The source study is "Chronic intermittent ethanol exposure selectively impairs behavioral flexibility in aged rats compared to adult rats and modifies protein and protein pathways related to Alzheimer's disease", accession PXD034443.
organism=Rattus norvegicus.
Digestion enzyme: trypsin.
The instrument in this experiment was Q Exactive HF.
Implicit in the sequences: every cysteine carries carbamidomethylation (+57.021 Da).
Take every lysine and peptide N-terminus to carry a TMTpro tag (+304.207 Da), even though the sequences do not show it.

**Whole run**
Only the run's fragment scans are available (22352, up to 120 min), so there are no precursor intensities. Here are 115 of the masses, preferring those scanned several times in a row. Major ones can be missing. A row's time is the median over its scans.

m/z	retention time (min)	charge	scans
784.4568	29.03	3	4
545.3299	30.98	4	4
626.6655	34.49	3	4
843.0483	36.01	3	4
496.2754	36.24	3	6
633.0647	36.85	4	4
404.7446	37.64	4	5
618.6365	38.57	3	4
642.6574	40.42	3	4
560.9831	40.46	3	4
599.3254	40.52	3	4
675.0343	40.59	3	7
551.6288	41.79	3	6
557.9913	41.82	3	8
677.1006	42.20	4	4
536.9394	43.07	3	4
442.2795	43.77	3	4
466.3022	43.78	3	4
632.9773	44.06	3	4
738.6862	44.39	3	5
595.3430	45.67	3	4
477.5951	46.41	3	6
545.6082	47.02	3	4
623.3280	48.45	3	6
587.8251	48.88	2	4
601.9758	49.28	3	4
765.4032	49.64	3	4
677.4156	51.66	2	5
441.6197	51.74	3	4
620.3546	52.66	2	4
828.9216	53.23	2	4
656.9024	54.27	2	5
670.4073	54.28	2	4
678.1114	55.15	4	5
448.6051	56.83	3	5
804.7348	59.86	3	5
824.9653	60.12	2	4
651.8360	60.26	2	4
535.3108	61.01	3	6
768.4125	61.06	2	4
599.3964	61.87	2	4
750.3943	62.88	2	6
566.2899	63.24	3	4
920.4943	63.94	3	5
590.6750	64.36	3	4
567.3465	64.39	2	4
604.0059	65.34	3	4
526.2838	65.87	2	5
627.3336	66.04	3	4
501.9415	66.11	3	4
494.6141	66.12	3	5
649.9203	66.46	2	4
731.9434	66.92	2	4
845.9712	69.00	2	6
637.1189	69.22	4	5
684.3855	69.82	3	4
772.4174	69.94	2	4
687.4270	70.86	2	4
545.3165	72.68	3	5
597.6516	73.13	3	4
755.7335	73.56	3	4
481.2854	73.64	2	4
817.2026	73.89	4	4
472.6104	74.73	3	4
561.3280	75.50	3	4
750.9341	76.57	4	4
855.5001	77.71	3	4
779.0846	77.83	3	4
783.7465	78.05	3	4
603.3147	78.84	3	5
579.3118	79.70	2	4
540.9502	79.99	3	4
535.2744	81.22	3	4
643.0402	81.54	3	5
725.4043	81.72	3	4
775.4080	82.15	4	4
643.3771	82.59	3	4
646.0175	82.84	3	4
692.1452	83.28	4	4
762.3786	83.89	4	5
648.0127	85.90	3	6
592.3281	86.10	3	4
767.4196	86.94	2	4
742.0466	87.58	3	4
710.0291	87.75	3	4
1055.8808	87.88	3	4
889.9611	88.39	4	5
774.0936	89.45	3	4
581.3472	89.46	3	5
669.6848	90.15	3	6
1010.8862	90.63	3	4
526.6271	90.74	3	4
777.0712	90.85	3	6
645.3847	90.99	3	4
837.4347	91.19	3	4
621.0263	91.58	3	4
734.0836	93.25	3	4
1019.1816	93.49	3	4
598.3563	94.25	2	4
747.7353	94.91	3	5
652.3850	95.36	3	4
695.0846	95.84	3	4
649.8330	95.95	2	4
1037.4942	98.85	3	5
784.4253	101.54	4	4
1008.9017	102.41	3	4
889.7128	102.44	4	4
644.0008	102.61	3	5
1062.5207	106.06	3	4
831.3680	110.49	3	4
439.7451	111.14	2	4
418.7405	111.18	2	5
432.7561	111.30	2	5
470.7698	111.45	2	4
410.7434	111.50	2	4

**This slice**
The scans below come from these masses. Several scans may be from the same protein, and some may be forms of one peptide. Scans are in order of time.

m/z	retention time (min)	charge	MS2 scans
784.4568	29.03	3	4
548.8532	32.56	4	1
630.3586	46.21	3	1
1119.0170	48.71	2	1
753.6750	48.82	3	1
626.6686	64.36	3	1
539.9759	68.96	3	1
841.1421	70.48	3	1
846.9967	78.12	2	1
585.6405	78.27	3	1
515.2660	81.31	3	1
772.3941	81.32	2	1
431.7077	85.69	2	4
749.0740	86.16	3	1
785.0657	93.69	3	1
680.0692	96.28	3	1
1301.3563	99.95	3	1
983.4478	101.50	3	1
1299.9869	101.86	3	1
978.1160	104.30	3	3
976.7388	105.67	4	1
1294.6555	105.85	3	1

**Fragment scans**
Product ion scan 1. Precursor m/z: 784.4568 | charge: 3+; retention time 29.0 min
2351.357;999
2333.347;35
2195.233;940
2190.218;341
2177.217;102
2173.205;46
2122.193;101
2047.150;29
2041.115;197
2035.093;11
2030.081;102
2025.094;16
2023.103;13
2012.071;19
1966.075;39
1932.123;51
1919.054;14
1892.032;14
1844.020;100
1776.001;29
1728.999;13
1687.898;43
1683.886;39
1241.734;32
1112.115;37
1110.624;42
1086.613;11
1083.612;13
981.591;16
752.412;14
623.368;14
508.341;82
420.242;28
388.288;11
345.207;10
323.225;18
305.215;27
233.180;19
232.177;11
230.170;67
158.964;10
Peak identities:
2351.357,precursor
1844.020,b8
508.341,y2
1932.123,y9
1110.624,b4
1241.734,y6
420.242,b1
305.215,cleaved tag
981.591,b3
623.368,y3
752.412,y4
1728.999,b7
Best match: DKEEGKEDGK
Estimated probability: 0.90
From: Rab-like protein 6 (Rabl6, A6JT87)

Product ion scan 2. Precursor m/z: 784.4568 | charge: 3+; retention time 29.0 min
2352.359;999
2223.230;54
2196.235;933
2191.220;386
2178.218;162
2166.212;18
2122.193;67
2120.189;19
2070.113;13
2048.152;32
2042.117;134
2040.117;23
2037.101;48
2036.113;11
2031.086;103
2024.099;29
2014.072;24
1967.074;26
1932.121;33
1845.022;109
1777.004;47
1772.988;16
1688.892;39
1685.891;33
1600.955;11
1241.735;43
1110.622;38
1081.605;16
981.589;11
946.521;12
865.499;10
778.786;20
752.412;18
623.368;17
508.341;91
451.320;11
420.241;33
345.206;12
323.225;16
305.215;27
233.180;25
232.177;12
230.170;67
Same precursor as scan 1 and at about the same time. Shared peaks include scan 1's b1, b3, b4, y2, y3, y4, y6 and y9.
Peak identities:
508.341,y2
1241.735,y6
1110.622,b4
1932.121,y9
420.241,b1
305.215,cleaved tag
778.786,precursor-NH3 3+
752.412,y4
623.368,y3
981.589,b3
451.320,y1
Best match: DKEEGKEDGK
Estimated probability: 0.90
From: Rab-like protein 6 (Rabl6, A6JT87)

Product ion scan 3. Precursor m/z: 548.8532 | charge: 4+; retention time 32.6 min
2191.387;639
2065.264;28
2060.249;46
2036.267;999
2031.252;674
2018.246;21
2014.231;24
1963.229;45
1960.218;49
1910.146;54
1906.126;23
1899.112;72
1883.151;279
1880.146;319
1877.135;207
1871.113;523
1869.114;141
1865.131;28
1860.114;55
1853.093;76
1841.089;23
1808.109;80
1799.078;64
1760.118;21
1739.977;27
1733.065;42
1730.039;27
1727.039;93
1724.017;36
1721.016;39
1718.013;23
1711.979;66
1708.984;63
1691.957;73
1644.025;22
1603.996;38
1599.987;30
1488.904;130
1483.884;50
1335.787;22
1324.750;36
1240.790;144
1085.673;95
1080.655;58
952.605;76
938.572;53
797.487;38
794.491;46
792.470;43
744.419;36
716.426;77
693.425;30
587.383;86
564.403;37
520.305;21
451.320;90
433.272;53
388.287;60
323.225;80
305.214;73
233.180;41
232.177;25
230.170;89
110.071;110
Peak identities:
1240.790,y5
451.320,y1
587.383,y7 3+
952.605,b3
305.214,cleaved tag
433.272,b1
1760.118,y7
520.305,b2
Best match: QSKPYKPK
Estimated probability: 0.90
From: RCR-type E3 ubiquitin transferase (Mycbp2, A0A8I6A2N3)

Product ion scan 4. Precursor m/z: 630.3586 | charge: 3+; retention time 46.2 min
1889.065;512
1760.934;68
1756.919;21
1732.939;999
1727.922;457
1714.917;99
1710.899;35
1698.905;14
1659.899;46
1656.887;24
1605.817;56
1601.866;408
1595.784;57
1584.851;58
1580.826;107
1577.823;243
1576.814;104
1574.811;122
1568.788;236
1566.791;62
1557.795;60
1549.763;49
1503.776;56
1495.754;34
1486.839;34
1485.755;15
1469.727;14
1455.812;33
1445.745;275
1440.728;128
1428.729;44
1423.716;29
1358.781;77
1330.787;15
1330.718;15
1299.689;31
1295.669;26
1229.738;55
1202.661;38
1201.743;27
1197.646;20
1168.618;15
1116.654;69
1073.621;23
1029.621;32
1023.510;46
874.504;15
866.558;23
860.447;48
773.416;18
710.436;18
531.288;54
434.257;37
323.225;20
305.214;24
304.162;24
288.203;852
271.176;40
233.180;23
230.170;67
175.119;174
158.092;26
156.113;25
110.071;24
Peak identities:
288.203,y2
1889.065,precursor
1601.866,b8
175.119,y1
1358.781,b6
1116.654,b4
1584.851,b8-NH3
1229.738,b5
531.288,y4
860.447,y7
1023.510,y8
271.176,y2-NH3
434.257,b1
1486.839,b7
1455.812,y9
1029.621,b3
1201.743,a5
158.092,y1-NH3
305.214,cleaved tag
866.558,b2
773.416,y6
1330.787,a6
Best match: EKYSLEQDIR
Estimated probability: 0.99
From: Epidermal growth factor receptor substrate 15-like 1 (Eps15l1, A0A8I6A726)

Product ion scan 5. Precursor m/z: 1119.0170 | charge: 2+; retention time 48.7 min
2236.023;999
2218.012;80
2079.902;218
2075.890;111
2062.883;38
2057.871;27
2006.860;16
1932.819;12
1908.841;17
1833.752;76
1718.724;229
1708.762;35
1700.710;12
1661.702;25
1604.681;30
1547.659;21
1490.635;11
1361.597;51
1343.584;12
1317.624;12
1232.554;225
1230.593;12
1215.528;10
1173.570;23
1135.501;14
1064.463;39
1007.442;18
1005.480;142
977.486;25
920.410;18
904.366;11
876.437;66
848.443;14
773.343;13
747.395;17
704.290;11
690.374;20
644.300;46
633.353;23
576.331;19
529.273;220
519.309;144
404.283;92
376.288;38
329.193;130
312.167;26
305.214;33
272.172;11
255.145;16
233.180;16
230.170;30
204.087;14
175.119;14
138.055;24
Peak identities:
1718.724,y18
1232.554,y12
529.273,y5
519.309,b2
1005.480,b8
329.193,y3
404.283,b1
1833.752,y19
876.437,b7
1361.597,y13
644.300,y6
1064.463,y10
376.288,a1
1708.762,b15
305.214,cleaved tag
1604.681,y16
312.167,y3-NH3
1661.702,y17
977.486,a8
633.353,b4
1173.570,b10
1547.659,y15
690.374,b5
576.331,b3
1007.442,y9
920.410,y8
1908.841,b17
747.395,b6
255.145,y2-NH3
1135.501,y11
175.119,y1
848.443,a7
773.343,y7
1230.593,b11
1343.584,y13-H2O
1317.624,b12
1700.710,y18-H2O
272.172,y2
1490.635,y14
1215.528,y12-NH3
Best match: VDGGGGEEPAGSFEDAEGPR
Estimated probability: 0.99
From: Potassium/sodium hyperpolarization-activated cyclic nucleotide-gated channel 1 (Hcn1, Q9JKB0)

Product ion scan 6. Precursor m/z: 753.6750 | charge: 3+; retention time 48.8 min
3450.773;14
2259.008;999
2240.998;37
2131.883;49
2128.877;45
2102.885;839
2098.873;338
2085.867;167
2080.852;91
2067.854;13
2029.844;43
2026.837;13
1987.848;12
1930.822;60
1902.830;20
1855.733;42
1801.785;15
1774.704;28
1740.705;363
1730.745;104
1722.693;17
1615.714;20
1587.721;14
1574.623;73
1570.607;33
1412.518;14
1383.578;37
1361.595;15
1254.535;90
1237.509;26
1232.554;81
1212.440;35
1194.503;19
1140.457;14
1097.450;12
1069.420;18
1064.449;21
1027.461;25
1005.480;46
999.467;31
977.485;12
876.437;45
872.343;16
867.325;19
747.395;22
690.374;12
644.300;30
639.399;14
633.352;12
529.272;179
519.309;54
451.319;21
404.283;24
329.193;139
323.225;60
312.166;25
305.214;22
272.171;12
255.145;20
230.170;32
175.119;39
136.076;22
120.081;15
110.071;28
Relative to scan 5, this peptide measures about 21.98 Da heavier. Shared peaks include scan 5's b6, b7, y1, y2, y3, y5, y6 and y12. Moved by the same mass: that scan's b8 to 1027.461, b15 to 1730.745, b17 to 1930.822, y13 to 1383.578, y18 to 1740.705.
Peak identities:
2259.008,precursor
1740.705,y18
529.272,y5
329.193,y3
1730.745,b15
1232.554,y12
1930.822,b17
519.309,b2
876.437,b7
1855.733,y19
175.119,y1
1383.578,y13
999.467,a8
644.300,y6
1027.461,b8
312.166,y3-NH3
404.283,b1
747.395,b6
305.214,cleaved tag
1902.830,a17
255.145,y2-NH3
1615.714,b14
1722.693,y18-H2O
1801.785,b16
120.081,imm F
1587.721,a14
690.374,b5
1987.848,b18
633.352,b4
272.171,y2
Best match: VDGGGGEEPAGSFEDAEGPR and a sodium ion in place of a proton (+21.982 Da), position not fixed by the fragments
Estimated probability: 0.90
From: Potassium/sodium hyperpolarization-activated cyclic nucleotide-gated channel 1 (Hcn1, Q9JKB0)

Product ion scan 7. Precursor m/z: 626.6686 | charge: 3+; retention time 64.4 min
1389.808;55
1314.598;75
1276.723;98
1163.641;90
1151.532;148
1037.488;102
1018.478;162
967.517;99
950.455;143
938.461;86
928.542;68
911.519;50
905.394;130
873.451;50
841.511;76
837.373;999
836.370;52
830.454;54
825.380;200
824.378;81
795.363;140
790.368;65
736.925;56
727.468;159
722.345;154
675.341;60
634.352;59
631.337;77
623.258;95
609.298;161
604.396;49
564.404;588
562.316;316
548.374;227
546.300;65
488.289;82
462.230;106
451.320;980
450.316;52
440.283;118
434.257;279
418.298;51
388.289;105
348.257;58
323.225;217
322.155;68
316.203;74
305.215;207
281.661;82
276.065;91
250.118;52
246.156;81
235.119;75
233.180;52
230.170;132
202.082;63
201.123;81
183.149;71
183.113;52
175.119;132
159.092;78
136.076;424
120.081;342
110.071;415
Peak identities:
837.373,b4
451.320,y1
564.404,y2
136.076,imm Y
562.316,b2
434.257,b1
305.215,cleaved tag
727.468,y3
722.345,b3
1151.532,b7
950.455,b5
1037.488,b6
276.065,int CD
201.123,int LS
841.511,y4
1314.598,b8
928.542,y5
202.082,int SN
183.113,int LS-H2O
911.519,y5-NH3
Best match: EQCDLSNYLK
Estimated probability: 0.99
From: RB1-inducible coiled-coil protein 1 (Rb1cc1, D3ZHK4)

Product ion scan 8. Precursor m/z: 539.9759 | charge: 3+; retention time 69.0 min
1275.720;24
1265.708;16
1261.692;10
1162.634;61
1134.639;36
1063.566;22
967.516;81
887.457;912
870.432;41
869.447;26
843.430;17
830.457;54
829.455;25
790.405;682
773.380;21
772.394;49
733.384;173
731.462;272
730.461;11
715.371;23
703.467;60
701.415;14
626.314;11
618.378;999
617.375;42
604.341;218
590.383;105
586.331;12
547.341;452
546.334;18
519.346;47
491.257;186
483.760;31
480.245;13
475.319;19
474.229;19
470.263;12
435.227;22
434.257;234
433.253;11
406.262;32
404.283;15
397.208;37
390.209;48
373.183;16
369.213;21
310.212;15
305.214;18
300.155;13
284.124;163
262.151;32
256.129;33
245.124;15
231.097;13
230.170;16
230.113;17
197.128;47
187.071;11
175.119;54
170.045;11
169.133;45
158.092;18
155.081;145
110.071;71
Peak identities:
618.378,b3
887.457,y8
790.405,y7
547.341,b2
731.462,b4
434.257,b1
604.341,y5
491.257,y4
733.384,y6
284.124,int PGE
155.081,int PG
590.383,a3
703.467,a4
175.119,y1
772.394,y7-H2O
390.209,y3
519.346,a2
870.432,y8-NH3
397.208,int LPGE
262.151,y2
406.262,a1
869.447,y8-H2O
715.371,y6-H2O
435.227,y8-H2O 2+
773.380,y7-NH3
474.229,y4-NH3
158.092,y1-NH3
305.214,cleaved tag
230.113,int TQ
373.183,y3-NH3
245.124,y2-NH3
300.155,int GEL
586.331,y5-H2O
187.071,int GE
626.314,int PGELTQ
Best match: ELALPGELTQSR
Estimated probability: 0.99
From: Vacuolar protein sorting-associated protein 26A (Vps26a, Q6AY86)

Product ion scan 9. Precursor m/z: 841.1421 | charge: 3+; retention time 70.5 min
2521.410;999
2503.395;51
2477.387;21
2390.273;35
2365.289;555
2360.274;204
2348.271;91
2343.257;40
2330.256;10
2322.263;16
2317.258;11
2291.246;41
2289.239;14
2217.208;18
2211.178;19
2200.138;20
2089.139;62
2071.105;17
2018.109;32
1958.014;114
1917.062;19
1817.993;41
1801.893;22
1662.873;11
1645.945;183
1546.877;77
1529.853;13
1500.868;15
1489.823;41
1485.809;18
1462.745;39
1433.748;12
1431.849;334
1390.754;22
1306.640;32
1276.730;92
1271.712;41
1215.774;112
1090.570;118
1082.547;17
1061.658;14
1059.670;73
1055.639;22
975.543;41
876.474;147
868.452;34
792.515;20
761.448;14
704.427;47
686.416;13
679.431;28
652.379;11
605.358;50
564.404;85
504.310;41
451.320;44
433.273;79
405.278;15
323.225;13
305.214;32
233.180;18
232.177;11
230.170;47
Peak identities:
2521.410,precursor
1431.849,y10
1645.945,y12
876.474,b6
1090.570,b8
1958.014,b16
1215.774,y8
564.404,y2
433.273,b1
1546.877,y11
1059.670,y7
2089.139,y17
605.358,b3
704.427,b4
451.320,y1
504.310,b2
1817.993,y14
975.543,b7
1462.745,b11
2018.109,y16
305.214,cleaved tag
1306.640,b10
679.431,y3
792.515,y4
1917.062,y15
2071.105,b17
405.278,a1
761.448,b5
1529.853,y11-NH3
686.416,b4-H2O
Best match: QATVGDVN[Deamidated]TDRPGLLDLK
Estimated probability: 0.99
From: Acyl-CoA-binding protein (Dbi, P11030)

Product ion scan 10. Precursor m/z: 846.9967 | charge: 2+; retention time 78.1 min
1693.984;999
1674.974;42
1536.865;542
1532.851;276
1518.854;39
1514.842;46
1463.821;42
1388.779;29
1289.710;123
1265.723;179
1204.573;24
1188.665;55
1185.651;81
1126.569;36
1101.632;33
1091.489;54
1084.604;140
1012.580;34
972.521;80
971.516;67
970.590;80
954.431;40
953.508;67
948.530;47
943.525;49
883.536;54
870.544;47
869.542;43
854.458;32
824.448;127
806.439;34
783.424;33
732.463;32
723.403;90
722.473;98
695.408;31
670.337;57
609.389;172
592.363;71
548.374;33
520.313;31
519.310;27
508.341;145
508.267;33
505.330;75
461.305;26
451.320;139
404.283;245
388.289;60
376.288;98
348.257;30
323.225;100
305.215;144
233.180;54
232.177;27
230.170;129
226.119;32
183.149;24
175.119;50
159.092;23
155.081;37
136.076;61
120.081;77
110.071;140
Peak identities:
404.283,b1
609.389,y3
508.341,y2
305.215,cleaved tag
1084.604,b7
451.320,y1
824.448,b5
1289.710,y9
722.473,y4
376.288,a1
723.403,b4
1185.651,b8
970.590,y6
972.521,b6 iso1
120.081,imm F
505.330,b2
592.363,b3
971.516,b6
953.508,b6-H2O
1188.665,y8
943.525,a6
870.544,y5 iso1
869.542,y5
806.439,b5-H2O
1101.632,y7
695.408,a4
Best match: VTSMTFLTGK
Estimated probability: 0.99
From: RCR-type E3 ubiquitin transferase (Mycbp2, A0A8I6A2N3)
Probable second peptide in the scan: DSYIASQGPLLHTTEDFWR, 3+, precursor 847.43. Ions: y1 175.119, y3 508.267, b3 670.337, b4 783.424, b5 854.458, y7 954.431, y8 1091.489, b8 1126.569, y9 1204.573

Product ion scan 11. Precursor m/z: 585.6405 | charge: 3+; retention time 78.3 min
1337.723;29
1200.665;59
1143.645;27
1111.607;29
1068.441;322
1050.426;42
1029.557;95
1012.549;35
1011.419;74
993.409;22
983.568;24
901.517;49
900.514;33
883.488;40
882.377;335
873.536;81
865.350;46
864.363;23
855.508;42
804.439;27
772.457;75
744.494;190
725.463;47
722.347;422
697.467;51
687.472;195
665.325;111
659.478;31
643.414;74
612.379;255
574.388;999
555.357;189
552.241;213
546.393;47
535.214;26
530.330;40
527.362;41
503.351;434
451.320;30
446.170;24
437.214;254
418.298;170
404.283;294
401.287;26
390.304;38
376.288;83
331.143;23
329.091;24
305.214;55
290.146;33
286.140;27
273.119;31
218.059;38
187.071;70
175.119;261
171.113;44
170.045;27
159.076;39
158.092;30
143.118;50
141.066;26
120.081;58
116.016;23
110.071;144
Peak identities:
574.388,b3
503.351,b2
722.347,y6
882.377,y7
1068.441,y9
404.283,b1
175.119,y1
437.214,y3
552.241,y4
687.472,b4
744.494,b5
665.325,y5
376.288,a1
873.536,b6
1011.419,y8
187.071,int GE
120.081,imm F
305.214,cleaved tag
143.118,int VA-CO
546.393,a3
865.350,y7-NH3
171.113,int VA
1050.426,y9-H2O
159.076,int GE-CO
218.059,int CG
290.146,y2
273.119,y2-NH3
659.478,a4
158.092,y1-NH3
286.140,int GLD
535.214,y4-NH3
446.170,int CGLD
331.143,int CGL
864.363,y7-H2O
993.409,y8-H2O
Best match: VVAIGECGLDFDR
Estimated probability: 0.99
From: Deoxyribonuclease TATDN1 (Tatdn1, A0A8I6AHP3)
Probable second peptide in the scan: IHGLEQELELLR, 3+, precursor 585.34. Ions: y3 401.287, y4 530.330, b2 555.357, b3 612.379, y5 643.414, b4 725.463, y6 772.457, y7 900.514, y8 1029.557, b7 1111.607

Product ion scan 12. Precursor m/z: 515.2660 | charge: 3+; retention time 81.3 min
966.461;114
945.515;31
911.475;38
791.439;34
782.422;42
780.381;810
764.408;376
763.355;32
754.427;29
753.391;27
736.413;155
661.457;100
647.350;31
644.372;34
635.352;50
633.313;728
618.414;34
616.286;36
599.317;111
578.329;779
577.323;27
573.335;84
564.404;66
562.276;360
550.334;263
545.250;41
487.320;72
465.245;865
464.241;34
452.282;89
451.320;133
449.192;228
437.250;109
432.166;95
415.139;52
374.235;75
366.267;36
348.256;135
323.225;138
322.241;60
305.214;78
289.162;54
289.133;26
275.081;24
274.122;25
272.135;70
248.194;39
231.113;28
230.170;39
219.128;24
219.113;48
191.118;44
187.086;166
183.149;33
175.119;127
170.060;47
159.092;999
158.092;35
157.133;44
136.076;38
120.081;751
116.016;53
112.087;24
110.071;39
Peak identities:
159.092,imm W
465.245,b1
780.381,y6
578.329,b2
120.081,imm F
633.313,y5
764.408,b3
562.276,y4
550.334,a2
449.192,y3
736.413,a3
175.119,y1
966.461,y7
437.250,a1
432.166,y3-NH3
305.214,cleaved tag
272.135,y2-NH3
289.162,y2
219.113,int FA
191.118,int FA-CO
545.250,y4-NH3
911.475,b4
616.286,y5-NH3
158.092,y1-NH3
763.355,y6-NH3
274.122,int LC
112.087,imm R-NH3
275.081,int CN
Best match: CIWFALCNR
Estimated probability: 0.99
From: Solute carrier family 15 member 2 (Slc15a2, Q63424)

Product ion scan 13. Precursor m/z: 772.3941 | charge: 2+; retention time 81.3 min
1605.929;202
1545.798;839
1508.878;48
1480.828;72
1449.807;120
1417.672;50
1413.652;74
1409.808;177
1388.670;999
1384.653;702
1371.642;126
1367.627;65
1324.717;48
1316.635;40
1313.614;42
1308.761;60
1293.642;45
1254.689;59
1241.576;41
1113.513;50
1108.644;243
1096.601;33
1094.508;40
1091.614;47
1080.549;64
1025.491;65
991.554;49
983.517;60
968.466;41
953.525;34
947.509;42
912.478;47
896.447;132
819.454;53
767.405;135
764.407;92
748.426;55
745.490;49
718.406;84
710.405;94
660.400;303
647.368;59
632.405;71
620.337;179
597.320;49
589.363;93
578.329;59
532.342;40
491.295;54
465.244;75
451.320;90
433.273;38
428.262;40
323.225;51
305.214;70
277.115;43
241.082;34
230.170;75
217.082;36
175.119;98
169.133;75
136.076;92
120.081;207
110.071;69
The same neutral mass as scan 12, in a different charge state and at about the same time. Recurring here: scan 12's b1, b2, b3 and y1.
Peak identities:
120.081,imm F
175.119,y1
764.407,b3
465.244,b1
305.214,cleaved tag
578.329,b2
Best match: CIWFALCNR
Estimated probability: 0.90
From: Solute carrier family 15 member 2 (Slc15a2, Q63424)

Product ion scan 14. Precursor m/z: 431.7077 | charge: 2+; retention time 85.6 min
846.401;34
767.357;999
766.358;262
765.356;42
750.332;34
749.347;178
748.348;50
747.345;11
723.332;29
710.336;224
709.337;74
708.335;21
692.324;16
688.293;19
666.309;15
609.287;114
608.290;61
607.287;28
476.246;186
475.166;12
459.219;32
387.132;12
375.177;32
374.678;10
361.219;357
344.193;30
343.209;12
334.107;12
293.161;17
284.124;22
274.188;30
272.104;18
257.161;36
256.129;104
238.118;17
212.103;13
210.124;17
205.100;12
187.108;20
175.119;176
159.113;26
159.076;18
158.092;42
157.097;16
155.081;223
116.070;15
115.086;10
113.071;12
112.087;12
Peak identities: none made
Best match: unknown

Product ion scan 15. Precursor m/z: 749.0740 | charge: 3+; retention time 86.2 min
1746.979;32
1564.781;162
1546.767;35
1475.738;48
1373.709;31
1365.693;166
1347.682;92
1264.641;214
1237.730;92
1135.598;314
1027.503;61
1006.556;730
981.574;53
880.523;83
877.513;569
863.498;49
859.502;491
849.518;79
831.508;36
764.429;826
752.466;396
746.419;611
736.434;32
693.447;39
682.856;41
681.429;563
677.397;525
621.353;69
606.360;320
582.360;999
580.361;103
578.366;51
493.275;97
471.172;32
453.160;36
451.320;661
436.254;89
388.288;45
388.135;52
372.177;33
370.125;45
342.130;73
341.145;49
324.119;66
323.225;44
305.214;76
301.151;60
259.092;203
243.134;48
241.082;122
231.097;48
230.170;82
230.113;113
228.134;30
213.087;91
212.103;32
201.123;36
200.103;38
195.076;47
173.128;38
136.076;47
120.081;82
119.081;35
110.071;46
Peak identities:
582.360,y2
764.429,b5
1006.556,b7
451.320,y1
746.419,b5-H2O
877.513,b6
681.429,y3
677.397,b4
859.502,b6-H2O
752.466,y4
606.360,b3
1135.598,b8
1264.641,b9
259.092,int EE
1365.693,b10
1564.781,b12
241.082,int EE-H2O
230.113,int TQ
493.275,b2
1347.682,b10-H2O
213.087,int ET-H2O
436.254,b1
880.523,y5
849.518,a6
305.214,cleaved tag
301.151,int TQA
981.574,y6
388.135,int EEE
578.366,a3
863.498,y5-NH3
243.134,int IE
1475.738,b11-H2O
231.097,int ET
370.125,int EEE-H2O
173.128,int SI-CO
200.103,int QA
201.123,int SI
1546.767,b12-H2O
372.177,int IEE
736.434,a5
212.103,int TQ-H2O
Best match: MGIASIEEETQAVMK
Estimated probability: 0.99
From: RCR-type E3 ubiquitin transferase (Mycbp2, A0A8I6A2N3)

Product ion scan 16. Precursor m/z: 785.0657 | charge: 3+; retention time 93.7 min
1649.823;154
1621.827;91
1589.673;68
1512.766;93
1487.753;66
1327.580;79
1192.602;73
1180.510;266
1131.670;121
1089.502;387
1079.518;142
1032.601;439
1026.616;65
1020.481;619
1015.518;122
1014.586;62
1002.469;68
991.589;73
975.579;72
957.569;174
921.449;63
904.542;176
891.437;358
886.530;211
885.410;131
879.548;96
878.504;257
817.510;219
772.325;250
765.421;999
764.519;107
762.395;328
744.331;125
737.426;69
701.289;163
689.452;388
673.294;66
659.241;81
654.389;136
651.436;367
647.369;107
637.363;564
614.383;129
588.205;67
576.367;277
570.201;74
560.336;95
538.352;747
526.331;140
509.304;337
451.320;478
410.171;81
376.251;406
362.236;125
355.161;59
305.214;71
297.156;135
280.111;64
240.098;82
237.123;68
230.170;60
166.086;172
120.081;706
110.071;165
Peak identities:
538.352,y2
120.081,imm F
1020.481,b7
451.320,y1
376.251,b1
651.436,y3
891.437,b6
762.395,b5
1180.510,b8
764.519,y4
647.369,b4
879.548,y5
560.336,b3
410.171,int FFD
1327.580,b9
570.201,int CFFD
305.214,cleaved tag
1002.469,b7-H2O
1589.673,b11
1026.616,y6
Best match: APSSDEECFFDLLSK
Estimated probability: 0.99
From: G-protein-signaling modulator 1 (Gpsm1, Q9R080)

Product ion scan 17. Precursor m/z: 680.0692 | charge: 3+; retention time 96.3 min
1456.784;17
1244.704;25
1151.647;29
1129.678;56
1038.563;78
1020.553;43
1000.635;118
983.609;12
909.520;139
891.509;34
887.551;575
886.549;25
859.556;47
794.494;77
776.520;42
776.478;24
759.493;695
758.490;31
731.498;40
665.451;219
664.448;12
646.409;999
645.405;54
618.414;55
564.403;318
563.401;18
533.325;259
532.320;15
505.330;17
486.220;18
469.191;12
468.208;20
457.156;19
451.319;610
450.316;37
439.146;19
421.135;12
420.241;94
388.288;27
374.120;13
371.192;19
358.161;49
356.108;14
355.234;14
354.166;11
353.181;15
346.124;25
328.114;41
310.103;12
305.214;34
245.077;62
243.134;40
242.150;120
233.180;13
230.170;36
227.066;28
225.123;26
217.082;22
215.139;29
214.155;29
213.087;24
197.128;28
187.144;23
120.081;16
Peak identities:
646.409,b3
759.493,b4
451.319,y1
887.551,b5
564.403,y2
533.325,b2
665.451,y3
909.520,y5
242.150,int LQ
1000.635,b6
420.241,b1
1038.563,y6
794.494,y4
245.077,int ED
1129.678,b7
618.414,a3
358.161,int LED
859.556,a5
1020.553,y6-H2O
328.114,int DET-H2O
731.498,a4
243.134,int LE
891.509,y5-H2O
305.214,cleaved tag
215.139,int TL
1151.647,y7
214.155,int LQ-CO
197.128,int TL-H2O
227.066,int ED-H2O
225.123,int LE-H2O
1244.704,b8
346.124,int DET
776.478,y4-H2O
187.144,int TL-CO
217.082,int ED-CO
371.192,int QLE
486.220,int QLED
1456.784,b10-H2O
505.330,a2
353.181,int QLE-H2O
355.234,int LLQ
356.108,int EDE-H2O
374.120,int EDE
983.609,b6-NH3
Best match: DLLLQLEDETLK
Estimated probability: 0.99
From: Amyloid beta precursor protein binding family B member 1 (Apbb1, P46933)

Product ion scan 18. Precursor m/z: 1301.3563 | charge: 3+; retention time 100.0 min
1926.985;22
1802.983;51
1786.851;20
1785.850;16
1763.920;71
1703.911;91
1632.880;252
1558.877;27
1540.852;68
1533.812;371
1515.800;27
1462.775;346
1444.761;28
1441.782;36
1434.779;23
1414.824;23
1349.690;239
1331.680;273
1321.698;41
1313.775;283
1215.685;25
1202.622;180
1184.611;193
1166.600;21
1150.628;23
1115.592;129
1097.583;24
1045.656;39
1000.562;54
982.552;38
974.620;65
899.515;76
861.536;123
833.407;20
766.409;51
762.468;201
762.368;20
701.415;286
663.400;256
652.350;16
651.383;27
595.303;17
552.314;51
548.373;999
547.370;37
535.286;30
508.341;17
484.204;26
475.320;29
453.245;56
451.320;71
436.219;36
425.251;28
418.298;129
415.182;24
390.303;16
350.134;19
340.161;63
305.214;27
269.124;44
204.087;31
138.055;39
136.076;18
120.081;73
Peak identities:
1115.592,b14-NH3 2+
1703.911,b9
120.081,imm F
451.320,y1
1540.852,b8
1802.983,b10
1441.782,b7
305.214,cleaved tag
1215.685,b5
1150.628,y8
136.076,imm Y
508.341,y2
Best match: SKDEFPEVYVPTVFENYVADIEVDGK
Estimated probability: 0.90
From: Rho-related GTP-binding protein RhoB (Rhob, P62747)

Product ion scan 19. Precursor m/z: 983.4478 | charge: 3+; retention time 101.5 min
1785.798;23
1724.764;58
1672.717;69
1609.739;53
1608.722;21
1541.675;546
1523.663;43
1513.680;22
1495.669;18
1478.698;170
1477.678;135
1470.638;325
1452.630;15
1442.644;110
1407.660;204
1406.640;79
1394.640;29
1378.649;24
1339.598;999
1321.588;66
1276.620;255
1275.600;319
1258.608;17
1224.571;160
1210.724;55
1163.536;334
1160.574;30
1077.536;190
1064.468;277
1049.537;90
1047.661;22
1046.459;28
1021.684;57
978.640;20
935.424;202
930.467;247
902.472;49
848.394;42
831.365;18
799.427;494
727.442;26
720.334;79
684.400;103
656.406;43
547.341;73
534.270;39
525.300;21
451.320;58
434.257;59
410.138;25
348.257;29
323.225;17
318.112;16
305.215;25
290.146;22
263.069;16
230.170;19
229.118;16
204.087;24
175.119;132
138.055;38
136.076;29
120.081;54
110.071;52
Peak identities:
1339.598,b8
1541.675,b10
799.427,b4
1163.536,y10
1470.638,b9
1275.600,b8-CH4SO
1064.468,y9
1276.620,y11
930.467,b5
1407.660,y12
935.424,y8
1077.536,b6
1478.698,y13
1224.571,b7
1477.678,b10-CH4SO
175.119,y1
1442.644,a9
684.400,b3
1049.537,a6
1406.640,b9-CH4SO
720.334,y6
547.341,b2
1672.717,b11
1321.588,b8-H2O
434.257,b1
1724.764,y15
120.081,imm F
1609.739,y14
110.071,imm H
902.472,a5
656.406,a3
1523.663,b10-H2O
848.394,y7
534.270,y4
1160.574,b7-CH4SO
1046.459,y9-H2O
410.138,int FM[Oxidation]D
305.215,cleaved tag
1785.798,b12
1513.680,a10
290.146,y2
1608.722,b11-CH4SO
831.365,y7-NH3
1258.608,y11-H2O
229.118,int VE
263.069,int M[Oxidation]D
318.112,int DMA
1452.630,b9-H2O
Best match: ELHDMFM[Oxidation]DMAMLVESQGEMIDR
Estimated probability: 0.98
From: Syntaxin-1A (Stx1a, P32851)

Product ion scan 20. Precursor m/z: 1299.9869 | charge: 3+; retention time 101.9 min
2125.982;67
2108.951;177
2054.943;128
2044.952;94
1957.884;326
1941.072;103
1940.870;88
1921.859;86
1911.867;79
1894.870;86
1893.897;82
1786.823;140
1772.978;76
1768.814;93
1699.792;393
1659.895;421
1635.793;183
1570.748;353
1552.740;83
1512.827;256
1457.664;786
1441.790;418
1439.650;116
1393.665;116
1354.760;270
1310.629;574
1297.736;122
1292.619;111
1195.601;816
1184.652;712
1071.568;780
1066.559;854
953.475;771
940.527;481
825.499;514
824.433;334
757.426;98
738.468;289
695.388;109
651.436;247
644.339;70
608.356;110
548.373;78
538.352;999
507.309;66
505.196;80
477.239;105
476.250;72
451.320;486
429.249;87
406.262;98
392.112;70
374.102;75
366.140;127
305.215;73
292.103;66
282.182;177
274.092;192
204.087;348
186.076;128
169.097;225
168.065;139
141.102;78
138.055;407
Peak identities:
538.352,y2
1066.559,b7
1195.601,b8
1457.664,b10
1071.568,y7
953.475,b6
1184.652,y8
1310.629,b9
825.499,y5
451.320,y1
940.527,y6
1659.895,y13
1441.790,y11
1699.792,b12
1570.748,b11
824.433,b5
1957.884,b15
738.468,y4
1354.760,y10
1512.827,y12
651.436,y3
169.097,int PA
1635.793,b12-CH4SO
282.182,int PAI
2108.951,b17-NH3
1786.823,b13
2054.943,b16
1297.736,y9
1393.665,b10-CH4SO
1439.650,b10-H2O
1292.619,b9-H2O
608.356,b3
695.388,b4
1941.072,y16
406.262,b1
1768.814,b13-H2O
1940.870,b15-NH3
429.249,int PAIF
1552.740,b11-H2O
1893.897,b15-CH4SO
505.196,int LEDM[Oxidation]
141.102,int PA-CO
1772.978,y14
374.102,int EDM[Oxidation]-H2O
305.215,cleaved tag
392.112,int EDM[Oxidation]
2125.982,b17
507.309,b2
Best match: TTTSEELEDM[Oxidation]LESGNPAIFASGIIMDSSISK
Estimated probability: 0.99
From: Syntaxin-1A (Stx1a, P32851)

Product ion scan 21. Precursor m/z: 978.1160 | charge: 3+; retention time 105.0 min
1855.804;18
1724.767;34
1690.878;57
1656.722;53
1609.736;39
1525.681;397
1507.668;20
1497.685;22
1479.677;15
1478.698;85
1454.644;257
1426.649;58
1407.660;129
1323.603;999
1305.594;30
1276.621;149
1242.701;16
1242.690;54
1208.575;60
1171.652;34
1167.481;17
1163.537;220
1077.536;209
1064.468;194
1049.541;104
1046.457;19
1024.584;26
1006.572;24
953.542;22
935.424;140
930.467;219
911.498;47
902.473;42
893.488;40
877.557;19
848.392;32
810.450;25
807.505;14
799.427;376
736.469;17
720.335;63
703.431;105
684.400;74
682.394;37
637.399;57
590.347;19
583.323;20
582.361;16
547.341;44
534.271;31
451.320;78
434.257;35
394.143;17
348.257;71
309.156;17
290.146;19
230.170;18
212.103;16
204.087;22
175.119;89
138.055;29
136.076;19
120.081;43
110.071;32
Against scan 19, the neutral mass is about 16.00 Da lighter. Recurring here: scan 19's y8, y9, y10, y11, y12, y13, y14 and y15. Moved by the same mass: scan 19's b7 to 1208.575, b8 to 1323.603, b9 to 1454.644, b10 to 1525.681, b11 to 1656.722.
Peak identities:
1323.603,b8
1525.681,b10
799.427,b4
1454.644,b9
1163.537,y10
930.467,b5
1077.536,b6
1064.468,y9
1276.621,y11
935.424,y8
1407.660,y12
1049.541,a6
175.119,y1
1478.698,y13
684.400,b3
720.335,y6
1208.575,b7
1426.649,a9
1656.722,b11
547.341,b2
120.081,imm F
902.473,a5
1609.736,y14
434.257,b1
1724.767,y15
110.071,imm H
848.392,y7
534.271,y4
1305.594,b8-H2O
1497.685,a10
1507.668,b10-H2O
1046.457,y9-H2O
290.146,y2
1855.804,y16
394.143,int DMF
Best match: ELHDMFMDMAMLVESQGEMIDR
Estimated probability: 0.99
From: Syntaxin-1A (Stx1a, P32851)

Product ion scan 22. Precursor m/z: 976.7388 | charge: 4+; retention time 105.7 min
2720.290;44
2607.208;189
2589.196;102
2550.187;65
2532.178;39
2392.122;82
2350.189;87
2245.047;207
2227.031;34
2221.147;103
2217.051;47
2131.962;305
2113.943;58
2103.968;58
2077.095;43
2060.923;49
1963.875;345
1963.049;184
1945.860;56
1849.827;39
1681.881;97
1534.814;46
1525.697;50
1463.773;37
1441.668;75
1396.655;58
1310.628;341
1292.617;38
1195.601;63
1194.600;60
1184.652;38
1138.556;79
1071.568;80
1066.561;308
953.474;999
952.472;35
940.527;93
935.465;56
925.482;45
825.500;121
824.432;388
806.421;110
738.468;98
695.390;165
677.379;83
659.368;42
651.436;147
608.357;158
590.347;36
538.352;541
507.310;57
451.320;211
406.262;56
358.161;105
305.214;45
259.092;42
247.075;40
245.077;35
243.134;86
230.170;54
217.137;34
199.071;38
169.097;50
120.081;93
Relative to scan 20, this peptide measures about 5.99 Da heavier. Shared peaks include scan 20's y1, y2, y3, y4, y5, y6, y7 and y8. Moved by the same mass: that scan's b15 to 1963.875, b16 to 2060.923, b17 to 2131.962.
Peak identities:
953.474,b6
538.352,y2
824.432,b5
1963.875,b15
1310.628,b9
1066.561,b7
2131.962,b17
451.320,y1
2245.047,b18
2607.208,b22
695.390,b4
608.357,b3
651.436,y3
825.500,y5
806.421,b5-H2O
358.161,int LED
2589.196,b22-H2O
738.468,y4
120.081,imm F
940.527,y6
2350.189,y20
243.134,int EL
677.379,b4-H2O
2392.122,b19
1071.568,y7
1441.668,b10
2550.187,b21
1195.601,b8
2113.943,b17-H2O
2103.968,a17
507.310,b2
1945.860,b15-H2O
935.465,b6-H2O
406.262,b1
169.097,int PA
2060.923,b16
2217.051,a18
305.214,cleaved tag
925.482,a6
2720.290,b23
259.092,int EE
247.075,int DM
2532.178,b21-H2O
1849.827,b14
1184.652,y8
1292.617,b9-H2O
590.347,b3-H2O
245.077,int ED
2227.031,b18-H2O
Best match: TTTSEELEDMLESGNPAIFASGIIMDSSISK + a sodium ion in place of a proton (+21.982 Da) (site open)
Estimated probability: 0.90
From: Syntaxin-1A (Stx1a, P32851)

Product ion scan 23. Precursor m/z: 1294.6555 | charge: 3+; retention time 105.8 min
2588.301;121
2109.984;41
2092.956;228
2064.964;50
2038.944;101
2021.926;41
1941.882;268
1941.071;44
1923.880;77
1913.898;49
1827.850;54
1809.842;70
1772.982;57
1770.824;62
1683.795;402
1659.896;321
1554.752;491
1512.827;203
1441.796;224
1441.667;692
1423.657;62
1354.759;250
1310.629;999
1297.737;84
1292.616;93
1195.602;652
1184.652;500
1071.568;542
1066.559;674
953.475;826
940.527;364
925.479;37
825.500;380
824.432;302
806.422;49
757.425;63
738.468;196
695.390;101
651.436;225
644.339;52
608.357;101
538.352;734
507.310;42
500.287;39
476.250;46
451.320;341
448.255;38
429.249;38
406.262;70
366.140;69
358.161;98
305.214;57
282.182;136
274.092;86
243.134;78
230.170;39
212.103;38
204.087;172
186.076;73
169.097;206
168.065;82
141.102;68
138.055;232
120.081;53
Compared with scan 20, the neutral mass is about 15.99 Da lighter. The peaks in common include that scan's y8, y9, y10, y11, y12, y13, y14 and y16. Shifted by that mass: that scan's b10 to 1441.667, b11 to 1554.752, b12 to 1683.795, b13 to 1770.824, b15 to 1941.882.
Peak identities:
1310.629,b9
953.475,b6
538.352,y2
1441.667,b10
1066.559,b7
1195.602,b8
1071.568,y7
1184.652,y8
1554.752,b11
1683.795,b12
825.500,y5
940.527,y6
451.320,y1
1659.896,y13
824.432,b5
1941.882,b15
1354.759,y10
2092.956,b17-NH3
651.436,y3
1441.796,y11
169.097,int PA
1512.827,y12
738.468,y4
282.182,int PAI
2038.944,b16
608.357,b3
695.390,b4
358.161,int LED
1292.616,b9-H2O
1297.737,y9
243.134,int EL
1923.880,b15-H2O
1809.842,b14-H2O
406.262,b1
141.102,int PA-CO
1423.657,b10-H2O
1770.824,b13
1772.982,y14
305.214,cleaved tag
1827.850,b14
120.081,imm F
806.422,b5-H2O
1913.898,a15
1941.071,y16
507.310,b2
2109.984,b17
2021.926,b16-NH3
500.287,int PAIFA
212.103,int NP
429.249,int PAIF
925.479,a6
Best match: TTTSEELEDMLESGNPAIFASGIIMDSSISK
Estimated probability: 0.99
From: Syntaxin-1A (Stx1a, P32851)

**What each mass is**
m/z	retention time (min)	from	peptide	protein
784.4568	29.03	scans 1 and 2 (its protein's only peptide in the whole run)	DKEEGKEDGK	Rabl6 (rests on one peptide)
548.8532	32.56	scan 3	QSKPYKPK	Mycbp2
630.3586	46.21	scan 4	EKYSLEQDIR	Eps15l1
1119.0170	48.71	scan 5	VDGGGGEEPAGSFEDAEGPR	Hcn1
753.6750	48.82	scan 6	VDGGGGEEPAGSFEDAEGPR and a sodium ion in place of a proton (+21.982 Da), position not fixed by the fragments	Hcn1
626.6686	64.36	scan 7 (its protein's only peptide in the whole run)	EQCDLSNYLK	Rb1cc1 (rests on one peptide)
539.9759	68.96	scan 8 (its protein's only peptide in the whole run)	ELALPGELTQSR	Vps26a (rests on one peptide)
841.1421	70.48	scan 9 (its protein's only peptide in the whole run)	QATVGDVN[Deamidated]TDRPGLLDLK	Dbi (rests on one peptide)
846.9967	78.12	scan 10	VTSMTFLTGK	Mycbp2
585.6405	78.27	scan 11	VVAIGECGLDFDR	Tatdn1
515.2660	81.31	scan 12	CIWFALCNR	Slc15a2
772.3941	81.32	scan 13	CIWFALCNR	Slc15a2
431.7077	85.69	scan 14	unassigned	-
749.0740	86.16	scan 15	MGIASIEEETQAVMK	Mycbp2
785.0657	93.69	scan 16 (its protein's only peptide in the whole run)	APSSDEECFFDLLSK	Gpsm1 (rests on one peptide)
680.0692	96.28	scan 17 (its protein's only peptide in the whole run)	DLLLQLEDETLK	Apbb1 (rests on one peptide)
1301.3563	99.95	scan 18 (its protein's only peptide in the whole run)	SKDEFPEVYVPTVFENYVADIEVDGK	Rhob (rests on one peptide)
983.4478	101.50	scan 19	ELHDMFM[Oxidation]DMAMLVESQGEMIDR	Stx1a
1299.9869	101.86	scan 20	TTTSEELEDM[Oxidation]LESGNPAIFASGIIMDSSISK	Stx1a
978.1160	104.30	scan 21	ELHDMFMDMAMLVESQGEMIDR	Stx1a
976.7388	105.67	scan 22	TTTSEELEDMLESGNPAIFASGIIMDSSISK, carrying a sodium ion in place of a proton (+21.982 Da) at an undetermined site	Stx1a
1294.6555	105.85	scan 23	TTTSEELEDMLESGNPAIFASGIIMDSSISK	Stx1a

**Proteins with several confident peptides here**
- Scans 3, 10 and 15: 3 peptides of RCR-type E3 ubiquitin transferase (Mycbp2, A0A8I6A2N3). These scans cover residues 739-746, 1326-1340 and 3999-4008 of its 4865 residues.
- Scans 19, 20, 21, 22 and 23: 2 peptides of Syntaxin-1A (Stx1a, P32851). These scans cover residues 159-189 and 211-232 of its 288 residues.